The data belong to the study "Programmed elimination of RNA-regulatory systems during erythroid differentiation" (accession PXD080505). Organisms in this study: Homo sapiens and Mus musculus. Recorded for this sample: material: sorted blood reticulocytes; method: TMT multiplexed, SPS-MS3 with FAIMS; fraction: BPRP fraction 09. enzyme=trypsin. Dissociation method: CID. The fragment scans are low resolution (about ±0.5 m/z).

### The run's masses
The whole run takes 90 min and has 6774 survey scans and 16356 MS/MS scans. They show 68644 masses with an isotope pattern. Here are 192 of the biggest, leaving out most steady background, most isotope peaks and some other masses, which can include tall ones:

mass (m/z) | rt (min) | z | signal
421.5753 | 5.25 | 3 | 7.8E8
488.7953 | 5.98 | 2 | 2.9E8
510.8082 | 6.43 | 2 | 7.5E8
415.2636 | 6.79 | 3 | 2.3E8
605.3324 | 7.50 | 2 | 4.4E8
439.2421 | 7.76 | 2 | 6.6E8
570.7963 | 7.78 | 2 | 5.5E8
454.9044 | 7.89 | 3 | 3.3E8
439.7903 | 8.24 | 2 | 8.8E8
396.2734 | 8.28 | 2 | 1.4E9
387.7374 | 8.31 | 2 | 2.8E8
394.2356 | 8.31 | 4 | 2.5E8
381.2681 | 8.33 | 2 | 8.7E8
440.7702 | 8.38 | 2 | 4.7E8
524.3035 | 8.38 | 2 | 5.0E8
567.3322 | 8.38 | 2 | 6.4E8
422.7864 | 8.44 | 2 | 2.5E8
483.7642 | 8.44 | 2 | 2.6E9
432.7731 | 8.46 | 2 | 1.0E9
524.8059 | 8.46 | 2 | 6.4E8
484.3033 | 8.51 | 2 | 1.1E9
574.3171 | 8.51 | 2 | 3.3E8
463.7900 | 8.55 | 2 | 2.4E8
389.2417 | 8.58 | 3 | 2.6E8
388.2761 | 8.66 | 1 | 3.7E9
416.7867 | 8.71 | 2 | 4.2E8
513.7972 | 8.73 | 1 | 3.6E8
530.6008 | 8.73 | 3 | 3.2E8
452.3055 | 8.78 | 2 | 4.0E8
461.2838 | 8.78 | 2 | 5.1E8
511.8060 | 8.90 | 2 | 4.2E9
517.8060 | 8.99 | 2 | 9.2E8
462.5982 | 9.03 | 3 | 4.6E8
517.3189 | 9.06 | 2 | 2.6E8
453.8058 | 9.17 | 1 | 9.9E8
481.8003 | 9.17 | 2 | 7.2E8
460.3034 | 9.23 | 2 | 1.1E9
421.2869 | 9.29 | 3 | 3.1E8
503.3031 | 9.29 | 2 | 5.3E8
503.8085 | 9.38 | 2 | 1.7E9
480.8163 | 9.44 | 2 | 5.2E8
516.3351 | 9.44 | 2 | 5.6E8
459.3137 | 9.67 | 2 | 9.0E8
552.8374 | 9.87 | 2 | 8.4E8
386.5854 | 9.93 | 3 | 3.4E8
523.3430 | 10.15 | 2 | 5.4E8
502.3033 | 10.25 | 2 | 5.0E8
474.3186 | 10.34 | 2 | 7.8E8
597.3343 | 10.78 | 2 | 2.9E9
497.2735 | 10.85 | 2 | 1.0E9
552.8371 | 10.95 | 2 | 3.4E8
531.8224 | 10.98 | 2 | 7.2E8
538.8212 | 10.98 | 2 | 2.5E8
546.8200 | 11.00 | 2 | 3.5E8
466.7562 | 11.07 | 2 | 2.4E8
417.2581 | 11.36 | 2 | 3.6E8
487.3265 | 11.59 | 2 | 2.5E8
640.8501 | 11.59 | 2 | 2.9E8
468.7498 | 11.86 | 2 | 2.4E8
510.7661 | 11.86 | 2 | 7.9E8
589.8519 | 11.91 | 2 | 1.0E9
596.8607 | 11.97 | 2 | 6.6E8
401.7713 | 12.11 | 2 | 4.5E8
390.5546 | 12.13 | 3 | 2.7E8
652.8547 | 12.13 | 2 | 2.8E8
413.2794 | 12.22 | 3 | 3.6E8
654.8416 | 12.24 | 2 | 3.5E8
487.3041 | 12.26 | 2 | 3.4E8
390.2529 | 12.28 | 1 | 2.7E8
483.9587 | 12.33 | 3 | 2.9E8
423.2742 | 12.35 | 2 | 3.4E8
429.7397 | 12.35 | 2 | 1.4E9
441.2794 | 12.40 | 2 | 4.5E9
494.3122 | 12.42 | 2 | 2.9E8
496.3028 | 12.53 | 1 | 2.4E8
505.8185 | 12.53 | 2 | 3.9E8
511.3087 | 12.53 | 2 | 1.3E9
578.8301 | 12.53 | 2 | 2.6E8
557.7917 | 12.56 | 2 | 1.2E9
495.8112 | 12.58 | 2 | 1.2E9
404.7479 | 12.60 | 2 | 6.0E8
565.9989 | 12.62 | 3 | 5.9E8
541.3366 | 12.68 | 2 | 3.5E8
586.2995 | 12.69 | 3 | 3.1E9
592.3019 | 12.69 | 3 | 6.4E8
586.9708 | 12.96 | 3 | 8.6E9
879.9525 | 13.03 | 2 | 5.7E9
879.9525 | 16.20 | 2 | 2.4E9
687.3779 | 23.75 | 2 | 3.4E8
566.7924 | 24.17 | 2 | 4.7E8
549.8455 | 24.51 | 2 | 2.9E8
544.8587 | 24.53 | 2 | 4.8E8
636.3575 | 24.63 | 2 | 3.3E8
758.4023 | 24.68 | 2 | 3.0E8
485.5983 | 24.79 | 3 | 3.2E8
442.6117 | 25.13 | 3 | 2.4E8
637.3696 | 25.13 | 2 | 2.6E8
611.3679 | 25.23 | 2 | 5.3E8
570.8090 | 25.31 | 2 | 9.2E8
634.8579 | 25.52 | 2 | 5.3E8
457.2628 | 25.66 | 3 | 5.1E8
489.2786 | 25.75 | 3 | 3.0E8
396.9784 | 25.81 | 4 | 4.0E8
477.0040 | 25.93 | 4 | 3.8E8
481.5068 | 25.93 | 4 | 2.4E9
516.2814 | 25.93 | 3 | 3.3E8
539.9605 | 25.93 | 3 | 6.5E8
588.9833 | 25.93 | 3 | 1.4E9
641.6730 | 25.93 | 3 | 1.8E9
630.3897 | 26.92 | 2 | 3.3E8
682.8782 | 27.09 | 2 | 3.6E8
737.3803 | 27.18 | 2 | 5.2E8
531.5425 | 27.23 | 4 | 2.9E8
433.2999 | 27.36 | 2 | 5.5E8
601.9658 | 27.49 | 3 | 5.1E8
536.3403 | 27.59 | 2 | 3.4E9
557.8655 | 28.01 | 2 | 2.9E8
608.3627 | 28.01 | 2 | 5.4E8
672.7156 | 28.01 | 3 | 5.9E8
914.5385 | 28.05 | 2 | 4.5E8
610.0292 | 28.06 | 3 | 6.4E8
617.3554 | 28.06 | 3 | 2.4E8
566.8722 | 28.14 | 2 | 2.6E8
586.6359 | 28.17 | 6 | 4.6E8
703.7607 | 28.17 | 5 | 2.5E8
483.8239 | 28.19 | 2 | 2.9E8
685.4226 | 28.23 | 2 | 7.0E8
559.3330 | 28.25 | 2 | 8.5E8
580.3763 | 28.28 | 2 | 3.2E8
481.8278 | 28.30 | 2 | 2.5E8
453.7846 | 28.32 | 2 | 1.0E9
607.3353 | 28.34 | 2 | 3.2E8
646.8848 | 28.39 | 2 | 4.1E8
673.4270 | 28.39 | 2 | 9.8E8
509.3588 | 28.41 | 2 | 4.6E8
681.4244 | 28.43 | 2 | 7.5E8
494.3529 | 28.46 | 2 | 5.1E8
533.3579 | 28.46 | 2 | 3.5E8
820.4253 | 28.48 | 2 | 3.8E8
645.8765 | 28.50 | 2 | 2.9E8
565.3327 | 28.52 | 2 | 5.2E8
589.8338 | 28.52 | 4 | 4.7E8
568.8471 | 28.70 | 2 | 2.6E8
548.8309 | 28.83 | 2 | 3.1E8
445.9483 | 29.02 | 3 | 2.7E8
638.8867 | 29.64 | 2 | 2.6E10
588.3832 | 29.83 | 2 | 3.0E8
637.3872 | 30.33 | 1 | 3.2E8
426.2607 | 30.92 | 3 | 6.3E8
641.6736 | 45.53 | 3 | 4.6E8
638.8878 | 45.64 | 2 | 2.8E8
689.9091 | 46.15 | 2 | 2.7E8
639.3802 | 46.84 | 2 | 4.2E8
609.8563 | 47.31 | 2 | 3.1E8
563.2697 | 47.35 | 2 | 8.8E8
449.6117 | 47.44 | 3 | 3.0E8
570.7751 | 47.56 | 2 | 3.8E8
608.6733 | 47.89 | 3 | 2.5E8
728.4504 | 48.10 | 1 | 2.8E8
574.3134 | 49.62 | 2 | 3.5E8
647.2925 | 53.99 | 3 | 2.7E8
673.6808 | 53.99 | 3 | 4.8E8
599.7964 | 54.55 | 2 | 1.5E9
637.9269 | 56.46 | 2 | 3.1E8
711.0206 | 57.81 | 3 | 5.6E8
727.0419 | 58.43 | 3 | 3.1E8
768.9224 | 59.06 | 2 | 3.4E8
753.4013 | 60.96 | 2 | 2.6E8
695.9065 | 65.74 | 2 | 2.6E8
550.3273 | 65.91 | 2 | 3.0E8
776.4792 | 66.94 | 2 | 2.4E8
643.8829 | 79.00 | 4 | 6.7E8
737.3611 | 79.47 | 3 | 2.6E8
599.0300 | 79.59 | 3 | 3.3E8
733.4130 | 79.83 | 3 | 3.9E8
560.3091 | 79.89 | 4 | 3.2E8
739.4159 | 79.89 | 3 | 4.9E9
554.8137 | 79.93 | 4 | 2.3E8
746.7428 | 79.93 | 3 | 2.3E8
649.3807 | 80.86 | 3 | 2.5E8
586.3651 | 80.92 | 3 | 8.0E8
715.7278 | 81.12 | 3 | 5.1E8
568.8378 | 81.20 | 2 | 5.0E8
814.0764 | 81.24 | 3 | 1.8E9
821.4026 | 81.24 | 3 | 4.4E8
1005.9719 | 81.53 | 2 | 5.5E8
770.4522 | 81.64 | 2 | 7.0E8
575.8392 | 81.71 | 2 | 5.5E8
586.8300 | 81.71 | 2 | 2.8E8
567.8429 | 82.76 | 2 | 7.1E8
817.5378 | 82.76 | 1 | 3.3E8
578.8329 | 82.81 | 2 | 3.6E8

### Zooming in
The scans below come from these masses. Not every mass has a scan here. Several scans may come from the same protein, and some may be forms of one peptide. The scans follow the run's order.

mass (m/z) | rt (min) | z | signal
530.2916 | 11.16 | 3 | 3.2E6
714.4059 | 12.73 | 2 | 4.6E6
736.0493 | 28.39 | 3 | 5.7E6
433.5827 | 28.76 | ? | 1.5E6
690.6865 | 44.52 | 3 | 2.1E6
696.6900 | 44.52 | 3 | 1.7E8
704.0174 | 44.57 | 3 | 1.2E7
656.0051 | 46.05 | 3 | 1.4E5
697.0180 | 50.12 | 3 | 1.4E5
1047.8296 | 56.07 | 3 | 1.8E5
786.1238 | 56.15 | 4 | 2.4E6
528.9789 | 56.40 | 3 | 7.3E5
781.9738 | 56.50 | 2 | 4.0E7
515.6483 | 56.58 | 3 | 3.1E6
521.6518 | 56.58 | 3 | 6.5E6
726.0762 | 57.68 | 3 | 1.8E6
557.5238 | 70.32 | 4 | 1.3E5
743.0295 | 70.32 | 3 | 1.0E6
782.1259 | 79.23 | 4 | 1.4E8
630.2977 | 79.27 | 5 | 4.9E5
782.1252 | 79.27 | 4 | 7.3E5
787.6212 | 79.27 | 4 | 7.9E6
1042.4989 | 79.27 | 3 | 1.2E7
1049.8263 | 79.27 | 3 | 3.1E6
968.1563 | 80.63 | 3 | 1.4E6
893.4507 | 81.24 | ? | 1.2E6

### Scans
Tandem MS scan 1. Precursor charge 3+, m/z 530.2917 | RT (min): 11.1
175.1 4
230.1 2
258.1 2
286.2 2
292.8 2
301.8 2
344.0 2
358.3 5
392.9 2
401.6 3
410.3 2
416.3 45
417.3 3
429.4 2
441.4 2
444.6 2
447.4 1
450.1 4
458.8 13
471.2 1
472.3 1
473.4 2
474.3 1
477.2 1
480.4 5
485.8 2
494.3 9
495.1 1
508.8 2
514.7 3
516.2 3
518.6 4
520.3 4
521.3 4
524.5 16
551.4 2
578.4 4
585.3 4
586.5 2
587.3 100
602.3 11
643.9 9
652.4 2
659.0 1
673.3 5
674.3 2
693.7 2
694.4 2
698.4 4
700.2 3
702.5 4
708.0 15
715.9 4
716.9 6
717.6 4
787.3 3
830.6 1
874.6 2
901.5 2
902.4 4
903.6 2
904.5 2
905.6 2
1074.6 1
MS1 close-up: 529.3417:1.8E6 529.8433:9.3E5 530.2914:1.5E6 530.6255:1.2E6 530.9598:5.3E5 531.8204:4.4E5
Potential peptides:
* (tmt)-RESLSNAADLQR, 0.99
Ions assigned:
| m/z | ion |
|---|---|
| 587.3 | b9^2 |
| 416.3 | y3 |
| 524.5 | parent-18^3 |
| 708.0 | b11^2 |
| 458.8 | b6^2 |
| 602.3 | y5 or b3 |
| 494.3 | y9^2 or b7^2 |
| 643.9 | b10^2 |
| 673.3 | y6 |
| 175.1 | y1 |
| 698.4 | b4-17 |
| 417.3 | y3 M+1 |
| 787.3 | y7 |
| 258.1 | b2^2 |
| 674.3 | y6 M+1 |

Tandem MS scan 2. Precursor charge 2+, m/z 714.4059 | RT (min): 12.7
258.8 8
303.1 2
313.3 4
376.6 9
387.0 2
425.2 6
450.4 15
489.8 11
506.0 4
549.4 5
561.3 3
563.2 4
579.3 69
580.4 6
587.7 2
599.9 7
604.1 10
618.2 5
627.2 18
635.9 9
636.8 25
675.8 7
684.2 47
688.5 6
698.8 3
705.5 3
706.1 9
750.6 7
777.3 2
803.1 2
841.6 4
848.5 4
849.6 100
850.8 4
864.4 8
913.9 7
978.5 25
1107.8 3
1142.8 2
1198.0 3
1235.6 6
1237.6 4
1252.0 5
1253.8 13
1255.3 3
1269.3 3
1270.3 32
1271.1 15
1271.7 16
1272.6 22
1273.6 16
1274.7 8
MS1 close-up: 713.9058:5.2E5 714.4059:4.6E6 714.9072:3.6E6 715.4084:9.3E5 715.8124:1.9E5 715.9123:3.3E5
Potential peptides:
* (tmt)-K(tmt)FDEFQR, 0.90
Ions assigned:
| m/z | ion |
|---|---|
| 849.6 | b3 |
| 579.3 | y4 |
| 978.5 | b4 |
| 450.4 | y3 |
| 1253.8 | b6 |
| 489.8 | b4^2 |
| 580.4 | y4 M+1 |
| 850.8 | b3 M+1 |
| 841.6 | y6 |
| 561.3 | y4-18 |
| 705.5 | parent-18^2 |
| 1107.8 | b5-18 |
| 303.1 | y2 |

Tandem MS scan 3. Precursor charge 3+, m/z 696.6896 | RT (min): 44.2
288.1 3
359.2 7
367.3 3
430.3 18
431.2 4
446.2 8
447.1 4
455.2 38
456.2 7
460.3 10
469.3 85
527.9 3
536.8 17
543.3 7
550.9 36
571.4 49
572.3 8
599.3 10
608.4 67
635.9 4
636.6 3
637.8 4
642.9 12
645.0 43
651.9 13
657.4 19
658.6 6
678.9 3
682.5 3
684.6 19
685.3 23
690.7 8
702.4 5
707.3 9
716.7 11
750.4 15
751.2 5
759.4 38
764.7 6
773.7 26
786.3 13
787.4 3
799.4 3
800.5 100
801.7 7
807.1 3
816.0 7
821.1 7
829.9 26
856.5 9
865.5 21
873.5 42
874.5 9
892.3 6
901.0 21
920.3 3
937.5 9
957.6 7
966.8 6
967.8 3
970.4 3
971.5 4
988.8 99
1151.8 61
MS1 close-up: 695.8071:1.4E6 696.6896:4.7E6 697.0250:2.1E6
Potential peptides:
* (tmt)-LIDNDHYDSENIAAIR, 0.99
Ions assigned:
| m/z | ion |
|---|---|
| 800.5 | b5 |
| 469.3 | b6^2 |
| 608.4 | b8^2 |
| 571.4 | b3 |
| 645.0 | y11^2 |
| 873.5 | y8 or y15^2 |
| 759.4 | y13^2 |
| 550.9 | b7^2 |
| 773.7 | b11^2 |
| 829.9 | b12^2 |
| 685.3 | b4 |
| 865.5 | b13^2 |
| 901.0 | b14^2 |
| 657.4 | y6 |
| 430.3 | y4 |
| 750.4 | y13-18^2 |
| 651.9 | b9^2 |
| 642.9 | b9-18^2 |
| 716.7 | b10^2 |
| 599.3 | b8-18^2 |
| 707.3 | b10-18^2 |
| 856.5 | y8-17 or b13-18^2 |
| 937.5 | b6 |
| 572.3 | b3 M+1 |
| 957.6 | b15^2 |
| 543.3 | y5 |
| 801.7 | b5 M+1 |
| 359.2 | y3 |
| 658.6 | y6 M+1 |
| 702.4 | y12^2 |
| 431.2 | y4 M+1 |
| 288.1 | y2 |

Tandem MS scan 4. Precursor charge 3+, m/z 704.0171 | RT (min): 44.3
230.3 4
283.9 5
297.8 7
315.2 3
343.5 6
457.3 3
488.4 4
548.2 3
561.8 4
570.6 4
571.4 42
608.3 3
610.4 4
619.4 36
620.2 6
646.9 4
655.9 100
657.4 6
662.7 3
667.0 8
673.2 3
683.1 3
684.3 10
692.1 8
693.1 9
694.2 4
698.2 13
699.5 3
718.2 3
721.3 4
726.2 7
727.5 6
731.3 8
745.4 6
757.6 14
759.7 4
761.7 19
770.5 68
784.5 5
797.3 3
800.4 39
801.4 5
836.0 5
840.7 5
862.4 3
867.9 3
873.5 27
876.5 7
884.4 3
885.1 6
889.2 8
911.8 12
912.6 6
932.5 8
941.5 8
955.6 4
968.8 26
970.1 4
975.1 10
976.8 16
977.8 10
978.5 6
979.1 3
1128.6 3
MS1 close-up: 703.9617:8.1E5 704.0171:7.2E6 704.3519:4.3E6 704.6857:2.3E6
Relative to scan 3, this peptide measures about 21.98 Da heavier. Recurring here: scan 3's b3, b5 and y6. Shifted by that mass, divided by the ion's charge: scan 3's b8^2 to 619.4, b10^2 to 727.5, b11^2 to 784.5, b14^2 to 911.8, b15^2 to 968.8.
Potential peptides:
* (tmt)-LIDNDHYDSENIAAIR + a sodium ion in place of a proton (+21.982 Da) (site open), 0.90
Ions assigned:
| m/z | ion |
|---|---|
| 655.9 | y11^2 |
| 770.5 | y13^2 |
| 571.4 | b3 |
| 800.4 | b5 |
| 619.4 | b8^2 |
| 873.5 | y8 |
| 968.8 | b15^2 |
| 761.7 | y13-18^2 or y13-17^2 |
| 698.2 | parent-18^3 |
| 911.8 | b14^2 |
| 727.5 | b10^2 |
| 657.4 | y6 |
| 784.5 | b11^2 |
| 801.4 | b5 M+1 |
| 315.2 | a1 |
| 884.4 | y15^2 |

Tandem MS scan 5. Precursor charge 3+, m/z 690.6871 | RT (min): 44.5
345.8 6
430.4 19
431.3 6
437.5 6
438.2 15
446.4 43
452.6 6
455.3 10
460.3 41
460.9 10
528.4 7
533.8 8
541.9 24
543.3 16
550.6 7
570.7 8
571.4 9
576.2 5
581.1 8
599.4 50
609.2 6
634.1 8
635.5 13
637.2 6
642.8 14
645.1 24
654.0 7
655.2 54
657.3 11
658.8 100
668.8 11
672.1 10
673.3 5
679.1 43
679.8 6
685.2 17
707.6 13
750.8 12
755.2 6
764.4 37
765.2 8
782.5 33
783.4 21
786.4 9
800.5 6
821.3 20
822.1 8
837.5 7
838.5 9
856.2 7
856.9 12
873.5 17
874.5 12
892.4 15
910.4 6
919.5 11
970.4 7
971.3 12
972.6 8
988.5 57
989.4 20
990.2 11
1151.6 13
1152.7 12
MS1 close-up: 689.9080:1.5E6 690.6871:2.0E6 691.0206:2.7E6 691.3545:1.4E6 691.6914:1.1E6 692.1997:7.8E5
Relative to scan 3, this peptide measures about 18.01 Da lighter. Recurring here: scan 3's b3, y4, y5, y6 and y11^2. Moved by the same mass, divided by the ion's charge: scan 3's b5 to 782.5, b6 to 919.5, b6^2 to 460.3, b7^2 to 541.9, b8^2 to 599.4.
Potential peptides:
* (tmt)-LIDND(-h2o)HYDSENIAAIR, 0.85
Ions assigned:
| m/z | ion |
|---|---|
| 988.5 | y9 |
| 599.4 | b8^2 |
| 460.3 | b6^2 |
| 764.4 | b11^2 |
| 782.5 | b5 |
| 645.1 | y11^2 |
| 541.9 | b7^2 |
| 783.4 | b5 M+1 |
| 989.4 | y9 M+1 |
| 430.4 | y4 |
| 873.5 | y8 |
| 543.3 | y5 |
| 892.4 | b14^2 |
| 642.8 | b9^2 |
| 1151.6 | y10 |
| 707.6 | b10^2 |
| 750.8 | y13^2 |
| 874.5 | y8 M+1 |
| 657.3 | y6 |
| 919.5 | b6 |
| 786.4 | y7 |
| 571.4 | b3 |
| 431.3 | y4 M+1 |
| 437.5 | y8^2 |

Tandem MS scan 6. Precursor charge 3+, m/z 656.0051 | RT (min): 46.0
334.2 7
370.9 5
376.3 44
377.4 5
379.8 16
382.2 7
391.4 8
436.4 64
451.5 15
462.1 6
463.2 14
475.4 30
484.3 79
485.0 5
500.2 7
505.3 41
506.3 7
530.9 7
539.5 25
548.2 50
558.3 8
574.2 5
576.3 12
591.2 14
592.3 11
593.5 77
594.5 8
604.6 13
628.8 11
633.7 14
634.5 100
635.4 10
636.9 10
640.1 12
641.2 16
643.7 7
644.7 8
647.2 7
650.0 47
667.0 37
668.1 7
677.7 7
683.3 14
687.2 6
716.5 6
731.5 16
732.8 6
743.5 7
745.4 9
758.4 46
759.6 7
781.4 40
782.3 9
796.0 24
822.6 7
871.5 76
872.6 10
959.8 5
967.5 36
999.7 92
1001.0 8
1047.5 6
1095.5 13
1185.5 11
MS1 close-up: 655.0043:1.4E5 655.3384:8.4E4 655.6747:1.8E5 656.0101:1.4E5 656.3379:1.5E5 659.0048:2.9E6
Potential peptides:
* (tmt)-DVNEAIQWM(ox)EEK(tmt), 0.99
Ions assigned:
| m/z | ion |
|---|---|
| 634.5 | y3 |
| 484.3 | y5^2 |
| 593.5 | b8^2 |
| 871.5 | b6 |
| 436.4 | b6^2 |
| 548.2 | y6^2 |
| 650.0 | parent-18^3 |
| 758.4 | b5 |
| 376.3 | y1 |
| 505.3 | y2 |
| 781.4 | y4 |
| 667.0 | b9^2 |
| 967.5 | y5 |
| 539.5 | y6-18^2 |
| 796.0 | b11^2 |
| 379.8 | b5^2 |
| 731.5 | b10^2 |
| 1095.5 | y6 |
| 604.6 | y7^2 |
| 872.6 | b6 M+1 |
| 635.4 | y3 M+1 |
| 782.3 | y4 M+1 |
| 391.4 | y4^2 |
| 558.3 | b3 |
| 506.3 | y2 M+1 |
| 500.2 | b7^2 |
| 377.4 | y1 M+1 |

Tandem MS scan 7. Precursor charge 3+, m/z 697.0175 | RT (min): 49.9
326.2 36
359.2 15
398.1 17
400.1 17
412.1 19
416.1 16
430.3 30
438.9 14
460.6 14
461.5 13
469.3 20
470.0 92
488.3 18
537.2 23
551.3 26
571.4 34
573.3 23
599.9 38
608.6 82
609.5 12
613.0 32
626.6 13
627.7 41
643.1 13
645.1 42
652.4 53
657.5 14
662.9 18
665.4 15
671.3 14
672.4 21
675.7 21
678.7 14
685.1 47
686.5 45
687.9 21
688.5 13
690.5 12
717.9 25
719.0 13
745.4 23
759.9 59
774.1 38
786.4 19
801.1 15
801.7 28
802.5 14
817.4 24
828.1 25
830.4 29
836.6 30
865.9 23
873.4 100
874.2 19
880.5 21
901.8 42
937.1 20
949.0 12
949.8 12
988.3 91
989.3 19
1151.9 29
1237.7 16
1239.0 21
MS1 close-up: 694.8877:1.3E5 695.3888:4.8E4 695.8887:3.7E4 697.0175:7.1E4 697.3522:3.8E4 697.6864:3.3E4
Compared with scan 3, this peptide measures about 0.98 Da heavier. Shared peaks include that scan's b9^2, b11^2, b12^2, b13^2, y3, y4, y6 and y11^2.
Potential peptides:
* (tmt)-LIDN(deam)DHYDSENIAAIR, 0.98
Ions assigned:
| m/z | ion |
|---|---|
| 873.4 | y8 |
| 470.0 | b6^2 |
| 988.3 | y9 |
| 608.6 | b8^2 |
| 759.9 | y13^2 |
| 652.4 | b9^2 |
| 686.5 | b4 |
| 645.1 | y11^2 |
| 901.8 | b14^2 |
| 774.1 | b11^2 |
| 599.9 | b8-18^2 |
| 571.4 | b3 |
| 430.3 | y4 |
| 830.4 | b12^2 |
| 551.3 | b7^2 |
| 817.4 | y14^2 |
| 865.9 | b13^2 |
| 989.3 | y9 M+1 |
| 786.4 | y7 |
| 359.2 | y3 |
| 657.5 | y6 |
| 949.0 | b15-18^2 |

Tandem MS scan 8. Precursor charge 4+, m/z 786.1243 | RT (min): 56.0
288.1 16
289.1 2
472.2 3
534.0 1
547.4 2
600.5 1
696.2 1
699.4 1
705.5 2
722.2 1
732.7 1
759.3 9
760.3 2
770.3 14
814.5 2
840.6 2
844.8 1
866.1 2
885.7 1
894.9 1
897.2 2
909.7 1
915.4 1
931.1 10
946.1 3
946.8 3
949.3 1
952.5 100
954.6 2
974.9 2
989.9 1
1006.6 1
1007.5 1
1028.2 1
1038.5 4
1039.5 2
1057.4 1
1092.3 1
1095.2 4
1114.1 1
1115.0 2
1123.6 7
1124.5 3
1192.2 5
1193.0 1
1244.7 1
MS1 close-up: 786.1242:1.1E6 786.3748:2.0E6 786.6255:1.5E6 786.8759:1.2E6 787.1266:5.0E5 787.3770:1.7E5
Potential peptides:
* (tmt)-QNQVDTLTDM(ox)AAHFEEIGHPDSGDIR, 0.99
Ions assigned:
| m/z | ion |
|---|---|
| 952.5 | b24^3 |
| 288.1 | y2 |
| 759.3 | y7 |
| 1123.6 | b18^2 |
| 1192.2 | b19^2 |
| 1038.5 | b16^2 |
| 1095.2 | b17^2 |
| 472.2 | b2 |
| 760.3 | y7 M+1 |
| 705.5 | y19^3 |

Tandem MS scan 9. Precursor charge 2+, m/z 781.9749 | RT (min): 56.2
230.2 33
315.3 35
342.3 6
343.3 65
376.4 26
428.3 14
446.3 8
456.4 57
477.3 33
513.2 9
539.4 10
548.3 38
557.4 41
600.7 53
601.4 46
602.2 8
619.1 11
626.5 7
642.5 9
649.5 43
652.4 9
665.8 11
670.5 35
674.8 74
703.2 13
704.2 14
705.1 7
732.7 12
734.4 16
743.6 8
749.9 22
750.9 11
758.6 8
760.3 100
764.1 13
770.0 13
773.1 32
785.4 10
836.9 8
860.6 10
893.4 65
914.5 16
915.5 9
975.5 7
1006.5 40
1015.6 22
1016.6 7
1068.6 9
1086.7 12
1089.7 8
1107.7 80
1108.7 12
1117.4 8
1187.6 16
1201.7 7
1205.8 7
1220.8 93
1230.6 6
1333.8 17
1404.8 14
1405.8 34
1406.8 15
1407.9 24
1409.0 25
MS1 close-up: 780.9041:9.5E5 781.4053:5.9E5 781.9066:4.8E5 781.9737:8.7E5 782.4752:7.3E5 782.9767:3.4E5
Potential peptides:
* (tmt)-IITLDETATK(tmt), 0.99
Ions assigned:
| m/z | ion |
|---|---|
| 1220.8 | y9 |
| 1107.7 | y8 |
| 343.3 | b1 |
| 893.4 | y6 |
| 456.4 | b2 |
| 649.5 | y4 |
| 557.4 | b3 |
| 1006.5 | y7 |
| 548.3 | y3 |
| 670.5 | b4 |
| 315.3 | a1 |
| 477.3 | y2 |
| 773.1 | parent-18^2 |
| 376.4 | y1 |
| 1015.6 | b7 |
| 914.5 | b6 |
| 1187.6 | b9 |
| 428.3 | a2 |
| 1086.7 | b8 |
| 1108.7 | y8 M+1 |
| 785.4 | b5 |
| 539.4 | b3-18 |
| 915.5 | b6 M+1 |
| 1068.6 | b8-18 |
| 652.4 | b4-18 |
| 642.5 | a4 |
| 1089.7 | y8-18 |
| 1016.6 | b7 M+1 |

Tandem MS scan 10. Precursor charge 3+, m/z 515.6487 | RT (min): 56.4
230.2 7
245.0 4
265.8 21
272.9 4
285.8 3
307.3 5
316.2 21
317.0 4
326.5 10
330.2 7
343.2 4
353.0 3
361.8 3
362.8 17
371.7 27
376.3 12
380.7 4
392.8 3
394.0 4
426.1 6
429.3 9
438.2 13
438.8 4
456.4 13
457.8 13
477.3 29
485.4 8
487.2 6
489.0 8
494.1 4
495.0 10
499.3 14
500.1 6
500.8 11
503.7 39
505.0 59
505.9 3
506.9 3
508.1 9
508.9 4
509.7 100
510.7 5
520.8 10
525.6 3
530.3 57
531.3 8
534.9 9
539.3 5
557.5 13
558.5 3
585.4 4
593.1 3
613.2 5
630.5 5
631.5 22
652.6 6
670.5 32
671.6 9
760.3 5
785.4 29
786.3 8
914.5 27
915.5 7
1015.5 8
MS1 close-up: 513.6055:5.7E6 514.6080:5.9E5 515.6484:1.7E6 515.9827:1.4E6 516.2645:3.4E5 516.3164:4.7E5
Potential peptides:
* (tmt)-IITLDET(-h2o)ATK(tmt), 0.45
* (tmt)-IITLDETAT(-h2o)K(tmt), 0.20
Ions assigned for the first candidate:
| m/z | ion |
|---|---|
| 509.7 | parent-18^3 |
| 670.5 | b4 |
| 477.3 | y2 |
| 785.4 | b5 |
| 914.5 | b6 |
| 631.5 | y4 |
| 316.2 | y4^2 |
| 499.3 | b7^2 |
| 557.5 | b3 |
| 438.2 | y6^2 |
| 456.4 | b2 |
| 457.8 | b6^2 |
| 376.3 | y1 |
| 495.0 | y7^2 |
| 534.9 | b8^2 |
| 671.6 | b4 M+1 |
| 429.3 | y6-18^2 |
| 786.3 | b5 M+1 |
| 915.5 | b6 M+1 |
| 652.6 | b4-18 |
| 585.4 | b9^2 |
| 343.2 | b1 |
| 558.5 | b3 M+1 |

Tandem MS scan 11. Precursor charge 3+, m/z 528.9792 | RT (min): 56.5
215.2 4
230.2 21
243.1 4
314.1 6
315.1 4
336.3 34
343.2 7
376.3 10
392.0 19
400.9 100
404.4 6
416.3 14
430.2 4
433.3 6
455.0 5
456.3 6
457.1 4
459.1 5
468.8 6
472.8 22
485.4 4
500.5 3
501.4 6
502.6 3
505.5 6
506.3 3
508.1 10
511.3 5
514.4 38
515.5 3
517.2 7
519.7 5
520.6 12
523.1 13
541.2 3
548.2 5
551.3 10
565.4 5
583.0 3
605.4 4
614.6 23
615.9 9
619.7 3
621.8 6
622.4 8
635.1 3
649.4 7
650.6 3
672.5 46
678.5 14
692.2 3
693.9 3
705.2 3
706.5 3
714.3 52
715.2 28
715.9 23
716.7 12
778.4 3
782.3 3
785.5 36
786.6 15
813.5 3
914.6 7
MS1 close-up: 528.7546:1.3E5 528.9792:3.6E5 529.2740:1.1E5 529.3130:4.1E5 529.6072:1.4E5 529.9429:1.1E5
Against scan 9, this peptide measures about 21.98 Da heavier. Shared peaks include scan 9's b1, b2, b5, y1, y3 and y4.
Potential peptides:
* (tmt)-IITLDETATK(tmt) with a sodium ion in place of a proton (+21.982 Da); the site is not settled, 0.90
Ions assigned:
| m/z | ion |
|---|---|
| 400.9 | y5^2 |
| 514.4 | y7^2 |
| 785.5 | b5 |
| 392.0 | y5-18^2 |
| 786.6 | b5 M+1 |
| 523.1 | parent-18^3 |
| 376.3 | y1 |
| 649.4 | y4 |
| 343.2 | b1 |
| 456.3 | b2 |
| 565.4 | y8^2 |
| 548.2 | y3 |

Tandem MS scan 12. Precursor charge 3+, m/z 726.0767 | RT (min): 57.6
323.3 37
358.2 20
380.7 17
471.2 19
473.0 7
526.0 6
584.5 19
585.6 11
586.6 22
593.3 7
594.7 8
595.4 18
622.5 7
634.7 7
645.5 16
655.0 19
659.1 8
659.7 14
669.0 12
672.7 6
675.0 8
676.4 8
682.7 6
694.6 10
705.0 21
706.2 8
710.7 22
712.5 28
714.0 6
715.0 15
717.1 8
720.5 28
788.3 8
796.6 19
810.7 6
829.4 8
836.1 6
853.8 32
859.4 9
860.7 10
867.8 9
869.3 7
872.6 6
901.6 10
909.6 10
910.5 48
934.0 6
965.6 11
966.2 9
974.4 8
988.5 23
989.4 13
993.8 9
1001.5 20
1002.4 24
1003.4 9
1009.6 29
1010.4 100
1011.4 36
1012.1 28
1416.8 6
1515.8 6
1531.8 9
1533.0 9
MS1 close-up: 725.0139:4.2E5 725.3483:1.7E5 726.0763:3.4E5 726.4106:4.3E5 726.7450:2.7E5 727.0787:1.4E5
Potential peptides:
* (tmt)-QLLQFENNAEDLK(tmt)R, 0.99
Ions assigned:
| m/z | ion |
|---|---|
| 323.3 | y3^2 |
| 853.8 | y12^2 |
| 712.5 | b4 |
| 720.5 | parent-18^3 |
| 988.5 | b6 |
| 1001.5 | b13^2 |
| 358.2 | b1 |
| 471.2 | b2 |
| 584.5 | b3 |
| 380.7 | y4^2 |
| 645.5 | y3 |
| 659.7 | y9^2 |
| 989.4 | b6 M+1 |
| 694.6 | b4-18 |
| 1531.8 | b11 |
| 859.4 | b5 |
| 594.7 | y8^2 |
| 1416.8 | b10 |
| 872.6 | y5-17 |

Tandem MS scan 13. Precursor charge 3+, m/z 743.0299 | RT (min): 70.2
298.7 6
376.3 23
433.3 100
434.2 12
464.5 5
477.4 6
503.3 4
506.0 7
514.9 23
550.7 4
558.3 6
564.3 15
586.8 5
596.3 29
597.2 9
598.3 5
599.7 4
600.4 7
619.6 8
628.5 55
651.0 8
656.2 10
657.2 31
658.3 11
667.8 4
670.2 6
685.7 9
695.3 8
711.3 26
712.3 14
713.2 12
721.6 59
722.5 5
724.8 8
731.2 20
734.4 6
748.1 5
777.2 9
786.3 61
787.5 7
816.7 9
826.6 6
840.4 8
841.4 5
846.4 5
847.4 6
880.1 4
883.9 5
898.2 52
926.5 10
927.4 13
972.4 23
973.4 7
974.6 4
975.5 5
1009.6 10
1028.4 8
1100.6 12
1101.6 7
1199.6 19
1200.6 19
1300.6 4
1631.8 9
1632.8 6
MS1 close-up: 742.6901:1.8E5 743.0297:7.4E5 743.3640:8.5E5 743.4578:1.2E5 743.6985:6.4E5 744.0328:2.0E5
Potential peptides:
* WLEEVEWQVTSEDYGK(tmt), 0.99
Ions assigned:
| m/z | ion |
|---|---|
| 433.3 | y2 |
| 786.3 | b6 or y11^2 |
| 721.6 | y10^2 |
| 628.5 | y9^2 |
| 898.2 | b14^2 |
| 657.2 | b5 |
| 596.3 | y3 |
| 711.3 | y4 |
| 376.3 | y1 |
| 972.4 | b7 |
| 514.9 | y7^2 |
| 1199.6 | b9 |
| 564.3 | y8^2 |
| 712.3 | y4 M+1 |
| 927.4 | y6 |
| 1100.6 | b8 |
| 434.2 | y2 M+1 |
| 658.3 | b5 M+1 |
| 926.5 | b15^2 |
| 685.7 | b11-18^2 or b11-17^2 |
| 597.2 | y3 M+1 |
| 777.2 | y11-18^2 or y11-17^2 |
| 1631.8 | b13 |
| 816.7 | b13^2 |
| 651.0 | b10^2 |
| 840.4 | y5 |
| 1028.4 | y7 |
| 973.4 | b7 M+1 |
| 600.4 | b9^2 |
| 1101.6 | b8 M+1 |
| 298.7 | y3^2 |
| 558.3 | b4 |
| 826.6 | y12-18^2 |
| 1632.8 | b13 M+1 |
| 841.4 | y5 M+1 |
| 464.5 | y6^2 |
| 1300.6 | b10 |
| 550.7 | b8^2 |

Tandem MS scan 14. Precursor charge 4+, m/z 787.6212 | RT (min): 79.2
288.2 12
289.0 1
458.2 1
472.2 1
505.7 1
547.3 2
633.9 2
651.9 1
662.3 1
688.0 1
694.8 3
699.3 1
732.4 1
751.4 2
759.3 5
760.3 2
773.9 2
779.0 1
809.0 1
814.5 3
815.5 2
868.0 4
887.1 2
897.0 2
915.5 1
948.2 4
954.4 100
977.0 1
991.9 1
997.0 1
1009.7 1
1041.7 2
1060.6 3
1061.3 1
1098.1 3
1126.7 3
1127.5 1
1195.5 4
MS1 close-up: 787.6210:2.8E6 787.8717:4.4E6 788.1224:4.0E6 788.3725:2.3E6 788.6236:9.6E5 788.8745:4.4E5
Relative to scan 8, the neutral mass is about 5.99 Da heavier. The peaks in common include scan 8's y2 and y7. Shifted by that mass, divided by the ion's charge: that scan's b17^2 to 1098.1, b18^2 to 1126.7, b24^3 to 954.4.
Potential peptides:
* (tmt)-QNQVDTLTDMAAHFEEIGHPDSGDIR, carrying a sodium ion in place of a proton (+21.982 Da) at an undetermined site, 0.90
Ions assigned:
| m/z | ion |
|---|---|
| 954.4 | b24^3 |
| 288.2 | y2 |
| 759.3 | y7 |
| 868.0 | b21^3 |
| 1060.6 | y19^2 |
| 1126.7 | b18^2 |
| 814.5 | b5 |
| 1098.1 | b17^2 |
| 760.3 | y7 M+1 |
| 815.5 | b5 M+1 |

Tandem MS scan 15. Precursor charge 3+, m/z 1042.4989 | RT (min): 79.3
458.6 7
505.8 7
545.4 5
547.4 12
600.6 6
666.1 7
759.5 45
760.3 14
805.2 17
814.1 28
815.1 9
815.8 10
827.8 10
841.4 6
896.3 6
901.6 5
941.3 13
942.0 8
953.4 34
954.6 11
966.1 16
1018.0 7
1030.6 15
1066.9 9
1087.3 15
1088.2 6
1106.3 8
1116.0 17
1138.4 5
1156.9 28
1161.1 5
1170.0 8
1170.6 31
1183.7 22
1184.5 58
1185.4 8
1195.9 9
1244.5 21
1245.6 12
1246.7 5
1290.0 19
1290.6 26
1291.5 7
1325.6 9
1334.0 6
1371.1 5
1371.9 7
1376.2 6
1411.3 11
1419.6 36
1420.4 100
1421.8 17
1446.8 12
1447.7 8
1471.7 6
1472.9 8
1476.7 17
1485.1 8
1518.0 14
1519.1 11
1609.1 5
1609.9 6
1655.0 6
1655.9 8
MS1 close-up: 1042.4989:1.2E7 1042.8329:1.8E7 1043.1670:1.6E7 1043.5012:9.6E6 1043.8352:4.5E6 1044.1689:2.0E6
Compared with scan 8, the neutral mass is about 15.99 Da lighter. Recurring here: that scan's y7. Moved by the same mass, divided by the ion's charge: scan 8's b16^2 to 1030.6, b17^2 to 1087.3, b18^2 to 1116.0, b19^2 to 1184.5.
Potential peptides:
* (tmt)-QNQVDTLTDMAAHFEEIGHPDSGDIR, 0.99
Ions assigned:
| m/z | ion |
|---|---|
| 1184.5 | b19^2 |
| 759.5 | y7 |
| 1419.6 | b24^2 |
| 953.4 | y9 |
| 1156.9 | y21^2 |
| 1244.5 | b9 |
| 1290.0 | b21^2 |
| 1116.0 | b18^2 |
| 805.2 | y14^2 |
| 966.1 | b15^2 |
| 1030.6 | b16^2 |
| 1087.3 | b17^2 |
| 760.3 | y7 M+1 |
| 1518.0 | b12 |
| 547.4 | y5 |
| 1446.8 | b11 |
| 1245.6 | b9 M+1 |
| 954.6 | y9 M+1 |
| 1519.1 | b12 M+1 |
| 827.8 | b13^2 |
| 1195.9 | y11 |
| 1447.7 | b11 M+1 |
| 1106.3 | y20^2 |
| 1655.9 | b13 M+1 |
| 1655.0 | b13 |
| 1334.0 | b22^2 |
| 1471.7 | y13 |
| 600.6 | b3 |
| 1609.9 | y14 M+1 |
| 901.6 | b14^2 |
| 1609.1 | y14 |

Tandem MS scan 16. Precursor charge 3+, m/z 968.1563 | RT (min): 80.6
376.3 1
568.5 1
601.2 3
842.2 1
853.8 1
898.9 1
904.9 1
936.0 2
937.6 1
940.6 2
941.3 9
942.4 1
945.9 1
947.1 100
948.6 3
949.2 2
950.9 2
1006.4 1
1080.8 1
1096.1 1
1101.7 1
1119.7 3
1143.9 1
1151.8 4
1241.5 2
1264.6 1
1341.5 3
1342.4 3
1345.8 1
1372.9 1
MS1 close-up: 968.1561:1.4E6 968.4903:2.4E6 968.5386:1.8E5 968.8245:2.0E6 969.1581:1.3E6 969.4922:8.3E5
Potential peptides:
* (tmt)-QQDFEEELAVNEIM(ox)LNNLEK(tmt) with a sodium ion in place of a proton (+21.982 Da) (unlocalised), 0.40
Ions assigned:
| m/z | ion |
|---|---|
| 941.3 | y6-18 |
| 1151.8 | y17^2 |
| 601.2 | b3 |
| 942.4 | y6-18 M+1 |

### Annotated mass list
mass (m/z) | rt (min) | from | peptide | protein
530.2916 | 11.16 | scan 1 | (tmt)-RESLSNAADLQR | Spta1
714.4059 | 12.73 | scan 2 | (tmt)-K(tmt)FDEFQR | Spta1
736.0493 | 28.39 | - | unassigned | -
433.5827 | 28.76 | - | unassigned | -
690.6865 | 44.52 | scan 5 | (tmt)-LIDND(-h2o)HYDSENIAAIR | Spta1
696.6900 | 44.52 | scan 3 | (tmt)-LIDNDHYDSENIAAIR | Spta1
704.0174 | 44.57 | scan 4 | (tmt)-LIDNDHYDSENIAAIR with a sodium ion in place of a proton (+21.982 Da) (unlocalised) | Spta1
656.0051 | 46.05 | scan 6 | (tmt)-DVNEAIQWM(ox)EEK(tmt) | Spta1
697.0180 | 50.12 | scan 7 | (tmt)-LIDN(deam)DHYDSENIAAIR | Spta1
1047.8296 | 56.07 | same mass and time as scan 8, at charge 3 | (tmt)-QNQVDTLTDM(ox)AAHFEEIGHPDSGDIR | Spta1
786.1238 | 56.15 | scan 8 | (tmt)-QNQVDTLTDM(ox)AAHFEEIGHPDSGDIR | Spta1
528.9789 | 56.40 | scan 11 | (tmt)-IITLDETATK(tmt) plus a sodium ion in place of a proton (+21.982 Da), site not determined | Spta1
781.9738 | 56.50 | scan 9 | (tmt)-IITLDETATK(tmt) | Spta1
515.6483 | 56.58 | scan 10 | (tmt)-IITLDET(-h2o)ATK(tmt) (only a guess) | Spta1, if the peptide is right
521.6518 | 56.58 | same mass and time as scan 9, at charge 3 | (tmt)-IITLDETATK(tmt) | Spta1
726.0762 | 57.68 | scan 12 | (tmt)-QLLQFENNAEDLK(tmt)R | Spta1
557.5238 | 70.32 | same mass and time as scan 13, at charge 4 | WLEEVEWQVTSEDYGK(tmt) | Spta1
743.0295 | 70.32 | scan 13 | WLEEVEWQVTSEDYGK(tmt) | Spta1
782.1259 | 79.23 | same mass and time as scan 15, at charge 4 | (tmt)-QNQVDTLTDMAAHFEEIGHPDSGDIR | Spta1
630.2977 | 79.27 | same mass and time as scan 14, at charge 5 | (tmt)-QNQVDTLTDMAAHFEEIGHPDSGDIR with a sodium ion in place of a proton (+21.982 Da); the site is not settled | Spta1
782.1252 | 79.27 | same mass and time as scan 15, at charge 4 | (tmt)-QNQVDTLTDMAAHFEEIGHPDSGDIR | Spta1
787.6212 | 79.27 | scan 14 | (tmt)-QNQVDTLTDMAAHFEEIGHPDSGDIR with a sodium ion in place of a proton (+21.982 Da); the site is not settled | Spta1
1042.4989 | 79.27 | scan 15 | (tmt)-QNQVDTLTDMAAHFEEIGHPDSGDIR | Spta1
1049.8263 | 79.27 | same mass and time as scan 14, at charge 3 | (tmt)-QNQVDTLTDMAAHFEEIGHPDSGDIR + a sodium ion in place of a proton (+21.982 Da) (site open) | Spta1
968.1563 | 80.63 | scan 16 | (tmt)-QQDFEEELAVNEIM(ox)LNNLEK(tmt) + a sodium ion in place of a proton (+21.982 Da) (site open) (only a guess) | Spta1, if the peptide is right
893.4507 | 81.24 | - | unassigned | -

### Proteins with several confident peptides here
- Scans 1, 2, 3, 4, 5, 6, 7, 8, 9, 11, 12, 13, 14 and 15: 8 peptides of Spectrin alpha chain, erythrocytic 1 (Spta1, P08032). These scans cover residues 255-266, 270-281, 530-555, 686-715, 738-763 and 1117-1123 of its 2415 residues. Scans 10 and 16 may belong here too.